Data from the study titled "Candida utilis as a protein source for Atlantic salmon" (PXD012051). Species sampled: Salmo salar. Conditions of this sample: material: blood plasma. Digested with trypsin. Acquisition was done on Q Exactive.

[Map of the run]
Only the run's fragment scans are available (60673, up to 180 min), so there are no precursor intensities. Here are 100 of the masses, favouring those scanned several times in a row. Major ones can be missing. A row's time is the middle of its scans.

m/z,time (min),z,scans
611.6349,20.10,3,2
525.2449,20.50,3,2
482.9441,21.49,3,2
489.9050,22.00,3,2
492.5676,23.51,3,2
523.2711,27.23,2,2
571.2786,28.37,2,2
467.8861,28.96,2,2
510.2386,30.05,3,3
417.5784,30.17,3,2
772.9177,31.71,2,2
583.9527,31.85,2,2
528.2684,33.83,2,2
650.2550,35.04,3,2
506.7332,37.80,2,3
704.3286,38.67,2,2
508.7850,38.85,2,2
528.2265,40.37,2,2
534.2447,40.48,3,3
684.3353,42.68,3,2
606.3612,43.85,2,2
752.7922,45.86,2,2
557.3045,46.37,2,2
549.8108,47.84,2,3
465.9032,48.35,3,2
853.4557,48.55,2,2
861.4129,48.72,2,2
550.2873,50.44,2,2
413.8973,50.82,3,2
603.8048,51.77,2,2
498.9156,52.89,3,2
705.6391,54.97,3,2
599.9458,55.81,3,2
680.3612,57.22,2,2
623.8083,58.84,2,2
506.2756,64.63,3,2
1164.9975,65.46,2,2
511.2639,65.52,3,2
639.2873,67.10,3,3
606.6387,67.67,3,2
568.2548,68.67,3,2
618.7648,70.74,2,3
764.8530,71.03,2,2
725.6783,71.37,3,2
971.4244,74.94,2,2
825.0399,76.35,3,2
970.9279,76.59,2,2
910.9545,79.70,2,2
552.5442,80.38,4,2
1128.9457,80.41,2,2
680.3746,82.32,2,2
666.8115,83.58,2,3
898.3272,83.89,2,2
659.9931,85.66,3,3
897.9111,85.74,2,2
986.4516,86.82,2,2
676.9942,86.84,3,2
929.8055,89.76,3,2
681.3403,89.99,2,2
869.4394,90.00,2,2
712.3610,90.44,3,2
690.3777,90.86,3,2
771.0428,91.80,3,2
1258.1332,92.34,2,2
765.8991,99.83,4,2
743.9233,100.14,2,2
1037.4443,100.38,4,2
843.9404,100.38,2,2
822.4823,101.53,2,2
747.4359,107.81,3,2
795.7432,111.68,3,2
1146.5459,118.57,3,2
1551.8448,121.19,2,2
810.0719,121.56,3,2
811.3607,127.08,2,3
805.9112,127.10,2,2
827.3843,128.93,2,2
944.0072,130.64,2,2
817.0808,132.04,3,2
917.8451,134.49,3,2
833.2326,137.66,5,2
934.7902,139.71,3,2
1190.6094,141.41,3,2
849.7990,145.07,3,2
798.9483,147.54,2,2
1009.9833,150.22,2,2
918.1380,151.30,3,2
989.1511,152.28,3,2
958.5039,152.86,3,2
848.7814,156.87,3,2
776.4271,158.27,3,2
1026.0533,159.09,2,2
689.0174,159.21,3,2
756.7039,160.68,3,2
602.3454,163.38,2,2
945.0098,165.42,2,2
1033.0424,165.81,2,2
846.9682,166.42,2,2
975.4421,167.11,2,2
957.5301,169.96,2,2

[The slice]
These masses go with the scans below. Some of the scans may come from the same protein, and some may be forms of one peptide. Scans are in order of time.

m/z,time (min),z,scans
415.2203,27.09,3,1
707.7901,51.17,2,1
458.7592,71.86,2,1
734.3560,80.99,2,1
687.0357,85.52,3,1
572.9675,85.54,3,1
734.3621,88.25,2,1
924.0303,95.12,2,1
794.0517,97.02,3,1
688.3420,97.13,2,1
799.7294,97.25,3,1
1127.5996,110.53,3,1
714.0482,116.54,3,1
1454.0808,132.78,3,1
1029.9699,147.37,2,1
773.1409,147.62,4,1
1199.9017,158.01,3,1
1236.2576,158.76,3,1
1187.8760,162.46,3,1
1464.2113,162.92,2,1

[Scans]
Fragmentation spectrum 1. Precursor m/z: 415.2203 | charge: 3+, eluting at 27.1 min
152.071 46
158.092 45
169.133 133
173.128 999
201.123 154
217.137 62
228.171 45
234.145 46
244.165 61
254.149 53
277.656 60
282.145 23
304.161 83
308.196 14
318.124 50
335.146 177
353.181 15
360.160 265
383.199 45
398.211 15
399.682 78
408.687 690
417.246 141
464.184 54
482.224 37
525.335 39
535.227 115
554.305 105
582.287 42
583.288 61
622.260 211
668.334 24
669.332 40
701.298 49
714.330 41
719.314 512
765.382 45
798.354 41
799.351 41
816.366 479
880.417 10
Fragment annotation: 335.146 = y2 +C[+57.0215]R, 535.227 = y4 +AE, 622.260 = y5 +S, 719.314 = y6 +P, 360.160 = y6++, 816.366 = y7 +P, 408.687 = y7++, 201.123 = b2 +SL, 525.335 = b5 +VKP, 158.092 = y1-NH3, 318.124 = y2-NH3, 701.298 = y6-H2O, 798.354 = y7-H2O, 399.682 = y7-H2O++, 173.128 = a2, 228.171 = internal-VK, 282.145 = internal-PPS, 353.181 = internal-PPSA, 482.224 = internal-PPSAE, 799.351 = y7-H2O 13C
ID: SLVKPPSAEC[+57.0215]R, probability 99%

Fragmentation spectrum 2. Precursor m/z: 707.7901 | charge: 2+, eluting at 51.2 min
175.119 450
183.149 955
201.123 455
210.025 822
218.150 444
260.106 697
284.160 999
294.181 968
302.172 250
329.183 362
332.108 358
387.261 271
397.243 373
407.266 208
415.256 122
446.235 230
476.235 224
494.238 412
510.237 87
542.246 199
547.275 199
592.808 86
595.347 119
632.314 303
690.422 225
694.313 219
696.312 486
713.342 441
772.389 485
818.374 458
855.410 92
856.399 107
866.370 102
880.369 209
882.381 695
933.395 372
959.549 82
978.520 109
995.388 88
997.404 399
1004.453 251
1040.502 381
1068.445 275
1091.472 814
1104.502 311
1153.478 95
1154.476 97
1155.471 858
Fragment annotation: 175.119 = y1 +R, 510.237 = y4 +STM[+15.9949], 696.312 = y5 +W, 882.381 = y7 +GE, 997.404 = y8 +D, 1068.445 = y9 +A, 1155.471 = y10 +S, 260.106 = b2 +VC[+57.0215], 446.235 = y4-CH4SO, 632.314 = y5-CH4SO, 818.374 = y7-CH4SO, 1091.472 = y10-CH4SO
ID: VC[+57.0215]SADGEWSTM[+15.9949]R, probability 90%; else VC[+57.0215]SADGEW[+15.9949]STMR, probability 5%
Positional isomers that this scan does not fully resolve.

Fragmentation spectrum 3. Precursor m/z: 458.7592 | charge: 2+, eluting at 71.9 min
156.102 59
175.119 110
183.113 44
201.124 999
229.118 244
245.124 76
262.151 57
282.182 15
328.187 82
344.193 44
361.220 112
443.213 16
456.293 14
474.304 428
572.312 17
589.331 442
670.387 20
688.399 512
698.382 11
Fragment annotation: 175.119 = y1 +R, 262.151 = y2 +S, 361.220 = y3 +V, 474.304 = y4 +I, 589.331 = y5 +D, 688.399 = y6 +V, 229.118 = b2 +DI, 328.187 = b3 +V, 443.213 = b4 +D, 245.124 = y2-NH3, 344.193 = y3-NH3, 456.293 = y4-H2O, 670.387 = y6-H2O, 201.124 = a2
ID: DIVDIVSR, probability 99%

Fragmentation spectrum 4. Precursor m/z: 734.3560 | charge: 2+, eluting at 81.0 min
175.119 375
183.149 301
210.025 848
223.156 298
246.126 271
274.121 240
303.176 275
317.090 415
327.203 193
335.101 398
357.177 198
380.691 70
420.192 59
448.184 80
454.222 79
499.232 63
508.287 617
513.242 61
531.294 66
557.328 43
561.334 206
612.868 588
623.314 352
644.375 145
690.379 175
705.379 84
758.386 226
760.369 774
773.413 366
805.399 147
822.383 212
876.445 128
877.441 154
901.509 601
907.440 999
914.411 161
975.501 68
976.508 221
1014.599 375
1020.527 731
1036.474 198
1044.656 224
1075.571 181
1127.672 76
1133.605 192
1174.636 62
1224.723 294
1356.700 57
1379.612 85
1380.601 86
Fragment annotation: 175.119 = y1 +R, 508.287 = y4 +VFS, 623.314 = y5 +D, 760.369 = y6 +H, 380.691 = y6++, 907.440 = y7 +F, 454.222 = y7++, 1020.527 = y8 +L, 1133.605 = y9 +I, 335.101 = b3 +SSC[+57.0215], 448.184 = b4 +I, 317.090 = b3-H2O, 420.192 = a4, 499.232 = internal-FHDV, 513.242 = internal-LFHD
ID: SSC[+57.0215]ILFHDVFSR, probability 99%

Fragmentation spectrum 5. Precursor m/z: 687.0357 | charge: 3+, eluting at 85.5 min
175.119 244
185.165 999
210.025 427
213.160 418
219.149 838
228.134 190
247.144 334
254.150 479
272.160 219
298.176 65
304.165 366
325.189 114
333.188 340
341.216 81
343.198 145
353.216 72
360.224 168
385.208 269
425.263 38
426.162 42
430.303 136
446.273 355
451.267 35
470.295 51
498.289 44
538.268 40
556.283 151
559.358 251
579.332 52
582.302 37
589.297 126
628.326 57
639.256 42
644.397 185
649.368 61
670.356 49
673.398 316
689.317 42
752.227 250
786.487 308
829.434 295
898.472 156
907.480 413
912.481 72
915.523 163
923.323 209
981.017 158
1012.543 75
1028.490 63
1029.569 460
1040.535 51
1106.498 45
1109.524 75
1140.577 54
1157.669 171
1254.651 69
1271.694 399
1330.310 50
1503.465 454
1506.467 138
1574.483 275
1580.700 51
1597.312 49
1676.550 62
Fragment annotation: 175.119 = y1 +R, 333.188 = y3 +AS, 446.273 = y4 +I, 559.358 = y5 +L, 673.398 = y6 +N, 786.487 = y7 +L, 915.523 = y8 +E, 1029.569 = y9 +N, 1157.669 = y10 +K, 579.332 = y10++, 1271.694 = y11 +N, 247.144 = b2 +VF, 304.165 = b3 +G, 689.317 = b7, 1012.543 = y9-NH3, 898.472 = y17-NH3++, 219.149 = a2, 254.150 = internal-IAS-H2O, 272.160 = internal-IAS, 341.216 = internal-LNL
ID: VFGVGDNVNKNELNLIASR, probability 99%

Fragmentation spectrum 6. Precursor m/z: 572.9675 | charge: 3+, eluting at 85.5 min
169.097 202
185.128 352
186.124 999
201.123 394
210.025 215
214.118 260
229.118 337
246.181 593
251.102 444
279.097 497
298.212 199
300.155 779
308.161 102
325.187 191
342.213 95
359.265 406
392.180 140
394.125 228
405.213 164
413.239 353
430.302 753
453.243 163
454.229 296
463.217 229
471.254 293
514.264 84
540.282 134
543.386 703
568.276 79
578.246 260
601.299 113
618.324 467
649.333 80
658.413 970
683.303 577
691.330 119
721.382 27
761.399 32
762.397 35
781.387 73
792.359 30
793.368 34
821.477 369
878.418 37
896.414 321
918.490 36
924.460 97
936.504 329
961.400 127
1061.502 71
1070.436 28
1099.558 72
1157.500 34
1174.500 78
Fragment annotation: 246.181 = y2 +VK, 359.265 = y3 +L, 430.302 = y4 +A, 543.386 = y5 +I, 658.413 = y6 +D, 821.477 = y7 +Y, 936.504 = y8 +D, 1099.558 = y9 +Y, 214.118 = b2 +NV, 342.213 = b3 +K, 471.254 = b4 +E, 618.324 = b5 +F, 781.387 = b6 +Y, 896.414 = b7 +D, 1174.500 = b9 +YD, 918.490 = y8-H2O, 325.187 = b3-NH3, 453.243 = b4-H2O, 454.229 = b4-NH3, 601.299 = b5-NH3, 186.124 = a2, 185.128 = internal-IA, 201.123 = internal-DI-CO, 229.118 = internal-DI, 251.102 = internal-YD-CO, 279.097 = internal-YD, 298.212 = internal-IAL, 300.155 = internal-DIA, 392.180 = internal-YDI, 394.125 = internal-DYD, 405.213 = internal-KEF, 413.239 = internal-DIAL, 463.217 = internal-YDIA, 568.276 = internal-KEFY
ID: NVKEFYDYDIALVK, probability 99%

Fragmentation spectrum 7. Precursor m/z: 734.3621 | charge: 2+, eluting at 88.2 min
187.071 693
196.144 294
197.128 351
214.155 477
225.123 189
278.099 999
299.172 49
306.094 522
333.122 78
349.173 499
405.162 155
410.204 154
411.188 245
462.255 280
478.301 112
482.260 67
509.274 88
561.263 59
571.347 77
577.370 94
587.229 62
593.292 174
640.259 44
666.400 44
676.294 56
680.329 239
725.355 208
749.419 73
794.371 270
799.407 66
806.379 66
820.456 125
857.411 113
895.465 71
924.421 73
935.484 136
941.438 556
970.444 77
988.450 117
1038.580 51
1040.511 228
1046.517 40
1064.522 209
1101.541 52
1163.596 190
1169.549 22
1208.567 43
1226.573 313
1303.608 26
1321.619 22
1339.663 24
Fragment annotation: 349.173 = y3 +SDK, 462.255 = y4 +I, 593.292 = y5 +M, 680.329 = y6 +S, 794.371 = y7 +N, 941.438 = y8 +F, 1040.511 = y9 +V, 1169.549 = y10 +E, 1226.573 = y11 +G, 1339.663 = y12 +L, 299.172 = b3 +QLG, 1321.619 = b12, 924.421 = y8-NH3, 1208.567 = y11-H2O, 225.123 = b2-NH3, 410.204 = b4-H2O, 411.188 = b4-NH3, 509.274 = b5-H2O, 857.411 = b8-H2O, 988.450 = b9-H2O, 1101.541 = b10-H2O, 1303.608 = b12-H2O, 214.155 = a2, 725.355 = prec-H2O++, 187.071 = internal-GE, 333.122 = internal-NSM
ID: QLGEVFNSMISDK, probability 99%

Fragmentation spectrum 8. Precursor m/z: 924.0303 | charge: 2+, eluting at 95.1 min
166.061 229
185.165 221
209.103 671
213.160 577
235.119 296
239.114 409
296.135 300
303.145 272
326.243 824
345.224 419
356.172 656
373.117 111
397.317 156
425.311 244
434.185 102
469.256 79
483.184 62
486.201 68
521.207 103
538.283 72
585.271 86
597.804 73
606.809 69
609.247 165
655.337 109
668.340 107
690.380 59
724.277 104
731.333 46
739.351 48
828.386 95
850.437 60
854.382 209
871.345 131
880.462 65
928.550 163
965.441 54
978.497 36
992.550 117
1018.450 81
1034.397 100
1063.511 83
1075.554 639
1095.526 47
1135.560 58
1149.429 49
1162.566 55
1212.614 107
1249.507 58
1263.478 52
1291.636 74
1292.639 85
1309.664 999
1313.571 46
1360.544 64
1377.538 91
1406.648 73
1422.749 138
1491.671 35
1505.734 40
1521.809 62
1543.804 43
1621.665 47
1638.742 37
Fragment annotation: 345.224 = y3 +GLR, 850.437 = y7, 978.497 = y8 +Q, 1075.554 = y9 +P, 538.283 = y9++, 1212.614 = y10 +H, 606.809 = y10++, 1309.664 = y11 +P, 655.337 = y11++, 1422.749 = y12 +I, 1521.809 = y13 +V, 213.160 = b2 +VL, 326.243 = b3 +L, 425.311 = b4 +V, 597.804 = y10-H2O++, 1292.639 = y11-NH3, 185.165 = a2, 397.317 = a4, 235.119 = internal-PH, 731.333 = internal-PQYNID
ID: VLLVIPHPQYNIDGLR, probability 99%

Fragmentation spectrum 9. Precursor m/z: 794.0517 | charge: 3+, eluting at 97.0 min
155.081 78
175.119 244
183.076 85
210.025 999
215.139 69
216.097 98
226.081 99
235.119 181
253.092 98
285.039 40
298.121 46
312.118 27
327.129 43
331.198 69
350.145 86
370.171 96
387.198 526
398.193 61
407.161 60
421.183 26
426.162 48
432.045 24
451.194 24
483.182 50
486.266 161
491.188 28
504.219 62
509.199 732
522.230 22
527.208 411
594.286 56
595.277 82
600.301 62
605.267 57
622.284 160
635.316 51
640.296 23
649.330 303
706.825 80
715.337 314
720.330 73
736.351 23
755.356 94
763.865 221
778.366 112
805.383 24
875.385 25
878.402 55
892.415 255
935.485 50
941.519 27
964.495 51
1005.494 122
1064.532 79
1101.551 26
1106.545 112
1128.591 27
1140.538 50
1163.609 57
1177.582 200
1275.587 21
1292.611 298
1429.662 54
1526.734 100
Fragment annotation: 175.119 = y1 +R, 387.198 = y3 +PD, 486.266 = y4 +V, 649.330 = y5 +Y, 778.366 = y6 +E, 892.415 = y7 +N, 1005.494 = y8 +L, 1106.545 = y9 +T, 1177.582 = y10 +A, 1292.611 = y11 +D, 1429.662 = y12 +H, 715.337 = y12++, 1526.734 = y13 +P, 763.865 = y13++, 183.076 = b2 +[-17.0265]-QA, 312.118 = b3 +E, 426.162 = b4 +N, 527.208 = b5 +T, 640.296 = b6 +L, 370.171 = y3-NH3, 875.385 = y7-NH3, 1275.587 = y11-NH3, 706.825 = y12-NH3++, 755.356 = y13-NH3++, 805.383 = y14-H2O++, 509.199 = b5-H2O, 622.284 = b6-H2O, 736.351 = b7-NH3, 155.081 = a2, 215.139 = internal-TL, 216.097 = internal-NT, 235.119 = internal-PH, 253.092 = internal-HD, 350.145 = internal-PHD, 421.183 = internal-PHDA, 451.194 = internal-TPHD, 522.230 = internal-PHDAT, 635.316 = internal-PHDATL
ID: [-17.0265]-QAENTLLTPHDATLNEYVPDR, probability 99%

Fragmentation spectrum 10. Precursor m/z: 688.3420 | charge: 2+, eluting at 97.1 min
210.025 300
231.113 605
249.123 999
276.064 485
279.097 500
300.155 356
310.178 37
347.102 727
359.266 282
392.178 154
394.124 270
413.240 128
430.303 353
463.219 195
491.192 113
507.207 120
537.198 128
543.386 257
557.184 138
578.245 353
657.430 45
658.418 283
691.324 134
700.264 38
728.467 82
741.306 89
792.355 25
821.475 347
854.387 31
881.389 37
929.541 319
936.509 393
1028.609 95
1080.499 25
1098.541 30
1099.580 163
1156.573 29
Relative to scan 6, this peptide measures about 341.21 Da lighter. Shared peaks include scan 6's y3, y4, y5, y6, y7, y8 and y9.
Fragment annotation: 359.266 = y3 +LVK, 430.303 = y4 +A, 543.386 = y5 +I, 658.418 = y6 +D, 821.475 = y7 +Y, 936.509 = y8 +D, 1099.580 = y9 +Y, 537.198 = b4-H2O, 700.264 = b5-H2O, 249.123 = a2, 300.155 = internal-DIA, 394.124 = internal-DYD, 413.240 = internal-DIAL, 463.219 = internal-YDIA, 507.207 = internal-DYDI
ID: EFYDYDIALVK, probability 99%

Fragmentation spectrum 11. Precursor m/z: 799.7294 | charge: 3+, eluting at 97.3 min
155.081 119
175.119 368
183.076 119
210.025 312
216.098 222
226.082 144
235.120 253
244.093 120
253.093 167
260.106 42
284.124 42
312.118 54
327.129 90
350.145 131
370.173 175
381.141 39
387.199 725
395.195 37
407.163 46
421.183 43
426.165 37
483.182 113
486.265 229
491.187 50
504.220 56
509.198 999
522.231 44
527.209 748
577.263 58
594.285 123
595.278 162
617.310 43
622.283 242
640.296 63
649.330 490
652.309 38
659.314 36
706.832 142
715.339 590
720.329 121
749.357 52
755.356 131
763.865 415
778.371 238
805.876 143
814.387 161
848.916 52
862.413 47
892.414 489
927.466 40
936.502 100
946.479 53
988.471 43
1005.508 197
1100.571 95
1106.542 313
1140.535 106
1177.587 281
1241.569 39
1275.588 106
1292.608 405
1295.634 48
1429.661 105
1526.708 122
Compared with scan 9, this peptide measures about 17.03 Da heavier. Shared peaks include scan 9's y8, y9, y10, y11, y12, y12++, y13 and y13++.
Fragment annotation: 175.119 = y1 +R, 387.199 = y3 +PD, 486.265 = y4 +V, 649.330 = y5 +Y, 778.371 = y6 +E, 892.414 = y7 +N, 1005.508 = y8 +L, 1106.542 = y9 +T, 1177.587 = y10 +A, 1292.608 = y11 +D, 1429.661 = y12 +H, 715.339 = y12++, 1526.708 = y13 +P, 763.865 = y13++, 814.387 = y14++ +T, 927.466 = y16++ +LL, 370.173 = y3-NH3, 235.120 = y4-NH3++, 988.471 = y8-NH3, 1275.588 = y11-NH3, 706.832 = y12-NH3++, 755.356 = y13-NH3++, 805.876 = y14-NH3++, 862.413 = y15-NH3++, 183.076 = b2-NH3, 312.118 = b3-NH3, 426.165 = b4-NH3, 527.209 = b5-NH3, 640.296 = b6-NH3, 216.098 = internal-NT, 226.082 = internal-EN-H2O, 244.093 = internal-EN, 253.093 = internal-HD, 350.145 = internal-PHD, 421.183 = internal-PHDA, 522.231 = internal-PHDAT
ID: QAENTLLTPHDATLNEYVPDR, probability 99%

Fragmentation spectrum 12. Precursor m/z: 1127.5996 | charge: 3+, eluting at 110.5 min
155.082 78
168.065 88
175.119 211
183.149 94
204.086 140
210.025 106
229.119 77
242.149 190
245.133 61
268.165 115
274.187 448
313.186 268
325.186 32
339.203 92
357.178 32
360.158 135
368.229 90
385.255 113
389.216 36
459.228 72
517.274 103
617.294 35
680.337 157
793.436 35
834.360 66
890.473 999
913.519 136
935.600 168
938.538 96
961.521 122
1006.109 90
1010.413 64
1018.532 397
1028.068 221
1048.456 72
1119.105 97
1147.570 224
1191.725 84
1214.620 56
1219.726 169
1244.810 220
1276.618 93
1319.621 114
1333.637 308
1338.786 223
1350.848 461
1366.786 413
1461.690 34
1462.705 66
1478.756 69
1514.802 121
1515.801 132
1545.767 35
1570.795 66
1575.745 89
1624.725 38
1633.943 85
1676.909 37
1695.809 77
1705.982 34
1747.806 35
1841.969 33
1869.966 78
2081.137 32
Fragment annotation: 175.119 = y1 +R, 274.187 = y2 +V, 389.216 = y3 +D, 517.274 = y4 +Q, 680.337 = y5 +Y, 890.473 = y7 +PL, 961.521 = y8 +A, 1018.532 = y9 +G, 1147.570 = y10 +E, 1276.618 = y11 +E, 1333.637 = y12 +G, 1461.690 = y13 +Q, 1575.745 = y14 +N, 1747.806 = y16 +AT, 242.149 = b2 +LQ, 313.186 = b3 +A, 938.538 = b8, 1219.726 = b11 +PLA, 1366.786 = b12 +F, 1633.943 = b15 +PGL, 1545.767 = b29-NH3++, 1191.725 = a11, 1338.786 = a12, 155.082 = internal-PG, 268.165 = internal-PGL, 339.203 = internal-PGLA, 357.178 = internal-LNE, 617.294 = internal-PLYQD
ID: LQALLNERPLAFPGLATNQGEEGAPLYQDVR, probability 90%

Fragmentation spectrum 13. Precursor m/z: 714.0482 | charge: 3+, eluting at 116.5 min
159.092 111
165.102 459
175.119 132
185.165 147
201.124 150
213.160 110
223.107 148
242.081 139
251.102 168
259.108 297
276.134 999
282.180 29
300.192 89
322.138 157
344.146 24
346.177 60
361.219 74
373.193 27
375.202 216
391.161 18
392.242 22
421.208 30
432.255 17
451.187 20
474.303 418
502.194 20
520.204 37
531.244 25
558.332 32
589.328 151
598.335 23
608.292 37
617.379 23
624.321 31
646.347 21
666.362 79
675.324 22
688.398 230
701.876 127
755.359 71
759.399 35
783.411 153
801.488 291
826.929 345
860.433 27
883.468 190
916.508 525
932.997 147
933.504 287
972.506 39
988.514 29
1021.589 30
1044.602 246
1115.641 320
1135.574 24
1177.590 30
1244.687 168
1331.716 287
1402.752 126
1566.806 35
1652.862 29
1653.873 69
Relative to scan 3, the neutral mass is about 1223.62 Da heavier. Shared peaks include scan 3's y1, y3, y4, y5 and y6.
Fragment annotation: 175.119 = y1 +R, 361.219 = y3 +VS, 474.303 = y4 +I, 589.328 = y5 +D, 688.398 = y6 +V, 801.488 = y7 +I, 916.508 = y8 +D, 1044.602 = y9 +K, 1115.641 = y10 +A, 1244.687 = y11 +Q[+0.9840], 1331.716 = y12 +S, 666.362 = y12++, 1402.752 = y13 +A, 701.876 = y13++, 783.411 = y14++ +Y, 826.929 = y15++ +S, 883.468 = y16++ +I, 932.997 = y17++ +V, 276.134 = b2 +FQ, 375.202 = b3 +V, 392.242 = y7-H2O++, 988.514 = y18-NH3++, 259.108 = b2-NH3, 185.165 = internal-VI-CO, 201.124 = internal-IS, 213.160 = internal-VI, 223.107 = internal-SY-CO, 251.102 = internal-SY, 282.180 = internal-VIS-H2O, 300.192 = internal-VIS, 322.138 = internal-SYA, 933.504 = y17++ 13C
ID: FQVISYASQ[+0.9840]AKDIVDIVSR, probability 98%

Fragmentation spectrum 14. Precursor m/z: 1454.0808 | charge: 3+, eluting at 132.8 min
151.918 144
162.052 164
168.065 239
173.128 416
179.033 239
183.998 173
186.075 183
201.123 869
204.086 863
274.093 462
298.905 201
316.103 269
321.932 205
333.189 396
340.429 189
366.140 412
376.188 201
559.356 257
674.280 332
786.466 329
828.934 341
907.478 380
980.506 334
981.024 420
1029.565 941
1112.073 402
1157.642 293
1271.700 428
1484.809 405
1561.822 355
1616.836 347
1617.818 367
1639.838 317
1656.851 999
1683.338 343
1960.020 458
Fragment annotation: 333.189 = y3 +ASR, 559.356 = y5 +LI, 1029.565 = y9, 1157.642 = y10 +K, 1271.700 = y11 +N, 1484.809 = y13 +NV, 1656.851 = y15 +GD, 828.934 = y15++, 1960.020 = y18 +FGV, 980.506 = y18++, 201.123 = b2 +SL, 1639.838 = y15-NH3, 1616.836 = y29-NH3++, 173.128 = a2
ID: SLLGYSTSALDQTDDKLLDVYVFGVGDNVNKNELNLIASR with an M+3 precursor, probability 45%; else SLLGYSTSALDQ[+0.9840]TDDKLLDVYVFGVGDNVNKNELNLIASR with an M+2 precursor, probability 15%
The 1 Da shift has two readings: isotope or deamidation.

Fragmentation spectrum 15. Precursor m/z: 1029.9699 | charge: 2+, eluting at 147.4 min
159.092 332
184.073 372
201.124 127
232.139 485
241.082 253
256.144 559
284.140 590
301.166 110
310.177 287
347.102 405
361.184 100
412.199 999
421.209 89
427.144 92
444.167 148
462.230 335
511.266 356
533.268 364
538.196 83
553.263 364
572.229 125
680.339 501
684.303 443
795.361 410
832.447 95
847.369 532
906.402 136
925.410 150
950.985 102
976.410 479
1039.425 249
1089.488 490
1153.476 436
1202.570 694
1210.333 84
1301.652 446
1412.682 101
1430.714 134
Fragment annotation: 310.177 = y2 +YK, 553.263 = y4 +NE, 684.303 = y5 +M, 847.369 = y6 +Y, 976.410 = y7 +E, 1089.488 = y8 +L, 1202.570 = y9 +L, 1301.652 = y10 +V, 347.102 = b3 +GEC[+57.0215], 421.209 = y3-H2O, 1412.682 = y11-NH3, 412.199 = internal-PWQ, 444.167 = internal-C[+57.0215]PW, 511.266 = internal-PWQV, 538.196 = internal-EYMN, 572.229 = internal-C[+57.0215]PWQ, 159.092 = W immonium
ID: GEC[+57.0215]PWQVLLEYMNEYK, probability 99%

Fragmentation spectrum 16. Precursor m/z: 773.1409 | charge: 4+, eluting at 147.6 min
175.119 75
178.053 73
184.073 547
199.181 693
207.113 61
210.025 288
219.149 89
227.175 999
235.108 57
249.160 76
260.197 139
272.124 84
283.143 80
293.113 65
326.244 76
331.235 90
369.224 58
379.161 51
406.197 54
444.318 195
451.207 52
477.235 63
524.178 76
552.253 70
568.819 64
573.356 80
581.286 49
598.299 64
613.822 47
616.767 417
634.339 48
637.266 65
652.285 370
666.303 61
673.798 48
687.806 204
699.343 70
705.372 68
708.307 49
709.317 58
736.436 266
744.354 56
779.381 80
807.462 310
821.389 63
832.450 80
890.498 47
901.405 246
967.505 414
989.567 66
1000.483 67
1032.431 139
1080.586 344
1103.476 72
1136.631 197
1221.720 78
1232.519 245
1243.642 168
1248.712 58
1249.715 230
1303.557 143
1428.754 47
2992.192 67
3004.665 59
Fragment annotation: 260.197 = y2 +IK, 331.235 = y3 +A, 444.318 = y4 +L, 573.356 = y5 +E, 807.462 = y7 +AY, 1080.586 = y9 +LC[+57.0215], 1243.642 = y10 +Y, 227.175 = b2 +LL, 326.244 = b3 +V, 613.822 = b11++, 779.381 = b14++ +MAE, 199.181 = a2, 207.113 = internal-AY-CO, 235.108 = internal-AY, 272.124 = internal-AEA, 293.113 = internal-YE, 406.197 = internal-YEL, 477.235 = internal-AYEL, 524.178 = internal-C[+57.0215]AYE, 598.299 = internal-PYSHI, 699.343 = internal-PYSHIT
ID: LLVPYSHITSDMAEAAFYLC[+57.0215]AYELAIK, probability 99%

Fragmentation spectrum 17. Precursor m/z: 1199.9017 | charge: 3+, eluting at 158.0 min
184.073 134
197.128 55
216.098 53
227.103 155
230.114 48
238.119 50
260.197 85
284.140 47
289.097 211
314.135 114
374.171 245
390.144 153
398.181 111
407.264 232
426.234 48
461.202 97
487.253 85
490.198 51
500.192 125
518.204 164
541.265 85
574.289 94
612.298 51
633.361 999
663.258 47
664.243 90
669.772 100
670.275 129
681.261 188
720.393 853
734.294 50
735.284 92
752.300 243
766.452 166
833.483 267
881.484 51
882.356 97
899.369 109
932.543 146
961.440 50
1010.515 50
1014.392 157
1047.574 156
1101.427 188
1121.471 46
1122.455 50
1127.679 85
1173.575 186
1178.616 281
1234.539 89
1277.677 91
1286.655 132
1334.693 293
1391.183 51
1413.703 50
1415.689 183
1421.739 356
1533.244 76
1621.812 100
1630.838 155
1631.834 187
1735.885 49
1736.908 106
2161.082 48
Fragment annotation: 260.197 = y2 +IK, 407.264 = y3 +F, 633.361 = y5 +PE, 720.393 = y6 +S, 833.483 = y7 +L, 932.543 = y8 +V, 1047.574 = y9 +D, 1178.616 = y10 +M, 1277.677 = y11 +V, 1334.693 = y12 +G, 1421.739 = y13 +S, 1735.885 = y17, 289.097 = b2 +C[+57.0215]Q, 390.144 = b3 +T, 518.204 = b4 +Q, 681.261 = b5 +Y, 752.300 = b6 +A, 899.369 = b7 +F, 1014.392 = b8 +D, 1101.427 = b9 +S, 500.192 = b4-H2O, 663.258 = b5-H2O, 664.243 = b5-NH3, 734.294 = b6-H2O, 735.284 = b6-NH3, 882.356 = b7-NH3, 227.103 = internal-PE, 230.114 = internal-QT, 314.135 = internal-SPE, 374.171 = internal-PEF, 426.234 = internal-PSAVA, 461.202 = internal-SPEF, 487.253 = internal-PEFI, 541.265 = internal-PSAVAD
ID: C[+57.0215]QTQYAFDSPSAVADAM[+15.9949]GGSLSGVMDVLSPEFIK with an M+3 precursor, probability 85%

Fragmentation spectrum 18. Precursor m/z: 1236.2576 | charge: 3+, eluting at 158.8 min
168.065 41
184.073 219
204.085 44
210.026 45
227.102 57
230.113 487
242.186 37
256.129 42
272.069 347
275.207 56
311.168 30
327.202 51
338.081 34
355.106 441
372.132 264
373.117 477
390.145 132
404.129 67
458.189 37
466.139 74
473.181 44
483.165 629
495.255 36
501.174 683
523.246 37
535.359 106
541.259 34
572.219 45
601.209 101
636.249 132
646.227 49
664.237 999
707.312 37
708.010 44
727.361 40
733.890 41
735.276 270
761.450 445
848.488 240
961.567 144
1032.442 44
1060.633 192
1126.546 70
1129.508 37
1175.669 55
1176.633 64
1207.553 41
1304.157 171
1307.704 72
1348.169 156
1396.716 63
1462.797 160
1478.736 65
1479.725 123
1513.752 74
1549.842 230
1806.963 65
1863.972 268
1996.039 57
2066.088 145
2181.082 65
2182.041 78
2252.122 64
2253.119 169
Fragment annotation: 275.207 = y2 +KK, 535.359 = y4 +FI, 761.450 = y6 +PE, 848.488 = y7 +S, 961.567 = y8 +L, 1060.633 = y9 +V, 1175.669 = y10 +D, 1462.797 = y13 +GVM, 1549.842 = y14 +S, 1806.963 = y17 +GSL, 1863.972 = y18 +G, 2066.088 = y20 +AM, 2181.082 = y21 +D, 2252.122 = y22 +A, 1513.752 = y30++, 390.145 = b3 +C[+57.0215]QT, 272.069 = b2-NH3, 372.132 = b3-H2O, 373.117 = b3-NH3, 501.174 = b4-NH3, 664.237 = b5-NH3, 735.276 = b6-NH3, 227.102 = internal-PE, 230.113 = internal-QT, 242.186 = internal-IK, 256.129 = internal-PSA, 541.259 = internal-PSAVAD, 2253.119 = y22 13C
ID: C[+57.0215]QTQYAFDSPSAVADAMGGSLSGVMDVLSPEFIKK, probability 90%

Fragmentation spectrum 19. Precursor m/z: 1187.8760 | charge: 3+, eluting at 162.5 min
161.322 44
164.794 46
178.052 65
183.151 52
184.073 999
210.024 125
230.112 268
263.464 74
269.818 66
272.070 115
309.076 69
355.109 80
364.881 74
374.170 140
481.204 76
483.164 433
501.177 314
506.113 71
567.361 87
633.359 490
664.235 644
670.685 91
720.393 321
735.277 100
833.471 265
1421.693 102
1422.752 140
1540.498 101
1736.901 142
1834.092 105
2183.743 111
Fragment annotation: 633.359 = y5, 720.393 = y6 +S, 833.471 = y7 +L, 272.070 = b2 +C[+57.0215]Q[-17.0265], 501.177 = b4 +TQ, 664.235 = b5 +Y, 735.277 = b6 +A, 355.109 = b3-H2O, 483.164 = b4-H2O, 230.112 = internal-TQ, 374.170 = internal-PEF
ID: C[+57.0215]Q[-17.0265]TQYAFDSPSAVADAMGGSLSGVMDVLSPEFIK, probability 35%

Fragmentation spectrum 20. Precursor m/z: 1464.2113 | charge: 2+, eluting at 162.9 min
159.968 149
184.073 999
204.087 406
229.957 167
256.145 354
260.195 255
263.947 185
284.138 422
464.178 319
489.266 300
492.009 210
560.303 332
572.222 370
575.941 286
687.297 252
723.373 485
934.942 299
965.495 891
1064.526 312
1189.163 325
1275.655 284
Fragment annotation: 260.195 = y2 +LK, 489.266 = y4 +ND, 560.303 = y5 +A, 723.373 = y6 +Y, 965.495 = y8 +LE, 464.178 = internal-YAND
ID: TINSPWC[+57.0215]QLFDEADALVLEYANDLK with an M+2 precursor, probability 60%

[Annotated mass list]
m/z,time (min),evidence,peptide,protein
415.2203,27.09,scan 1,SLVKPPSAEC[+57.0215]R,Multiple inositol polyphosphate phosphatase 1 (A0A1S3N500)
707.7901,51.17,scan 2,VC[+57.0215]SADGEWSTM[+15.9949]R (site uncertain),C3/C5 convertase (A0A1S3NRD5)
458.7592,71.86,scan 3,DIVDIVSR,C3/C5 convertase (A0A1S3NRD5)
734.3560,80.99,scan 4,SSC[+57.0215]ILFHDVFSR,Multiple inositol polyphosphate phosphatase 1 (A0A1S3N500)
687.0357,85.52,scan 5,VFGVGDNVNKNELNLIASR,C3/C5 convertase (A0A1S3NRD5)
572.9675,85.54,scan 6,NVKEFYDYDIALVK,C3/C5 convertase (A0A1S3NRD5)
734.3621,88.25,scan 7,QLGEVFNSMISDK,C3/C5 convertase (A0A1S3NRD5)
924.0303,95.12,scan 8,VLLVIPHPQYNIDGLR,C3/C5 convertase (A0A1S3NRD5)
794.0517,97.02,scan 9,[-17.0265]-QAENTLLTPHDATLNEYVPDR,C3/C5 convertase (A0A1S3NRD5)
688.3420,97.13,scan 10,EFYDYDIALVK,C3/C5 convertase (A0A1S3NRD5)
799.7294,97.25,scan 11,QAENTLLTPHDATLNEYVPDR,C3/C5 convertase (A0A1S3NRD5)
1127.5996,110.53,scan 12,LQALLNERPLAFPGLATNQGEEGAPLYQDVR,Multiple inositol polyphosphate phosphatase 1 (A0A1S3N500)
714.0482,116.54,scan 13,FQVISYASQ[+0.9840]AKDIVDIVSR,C3/C5 convertase (A0A1S3NRD5)
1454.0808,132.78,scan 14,SLLGYSTSALDQTDDKLLDVYVFGVGDNVNKNELNLIASR with an M+3 precursor (only a guess),"C3/C5 convertase (A0A1S3NRD5), if the peptide is right"
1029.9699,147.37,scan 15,GEC[+57.0215]PWQVLLEYMNEYK,Coagulation factor VII (A0A1S3MTM9)
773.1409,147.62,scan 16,LLVPYSHITSDMAEAAFYLC[+57.0215]AYELAIK,Multiple inositol polyphosphate phosphatase 1 (A0A1S3N500)
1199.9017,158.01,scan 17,C[+57.0215]QTQYAFDSPSAVADAM[+15.9949]GGSLSGVMDVLSPEFIK with an M+3 precursor,C3/C5 convertase (A0A1S3NRD5)
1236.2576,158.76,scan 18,C[+57.0215]QTQYAFDSPSAVADAMGGSLSGVMDVLSPEFIKK,C3/C5 convertase (A0A1S3NRD5)
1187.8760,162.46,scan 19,C[+57.0215]Q[-17.0265]TQYAFDSPSAVADAMGGSLSGVMDVLSPEFIK (only a guess),"C3/C5 convertase (A0A1S3NRD5), if the peptide is right"
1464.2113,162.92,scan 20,TINSPWC[+57.0215]QLFDEADALVLEYANDLK with an M+2 precursor (uncertain),"Multiple inositol polyphosphate phosphatase 1 (A0A1S3N500), if the peptide is right"

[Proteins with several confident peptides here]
- Scans 1, 4, 12 and 16: 4 peptides of Multiple inositol polyphosphate phosphatase 1 (LOC106577007, A0A1S3N500). These scans cover residues 64-74, 250-276, 316-327 and 409-439 of its 461 residues. Scan 20 may belong here too.
- Scans 2, 3, 5, 6, 7, 8, 9, 10, 11, 13, 17 and 18: 11 peptides of C3/C5 convertase (si:ch1073-280e3.1, A0A1S3NRD5). These scans cover residues 99-110, 242-276, 333-351, 456-474, 489-501, 590-605, 608-621 and 700-720 of its 808 residues. Scans 14 and 19 may belong here too.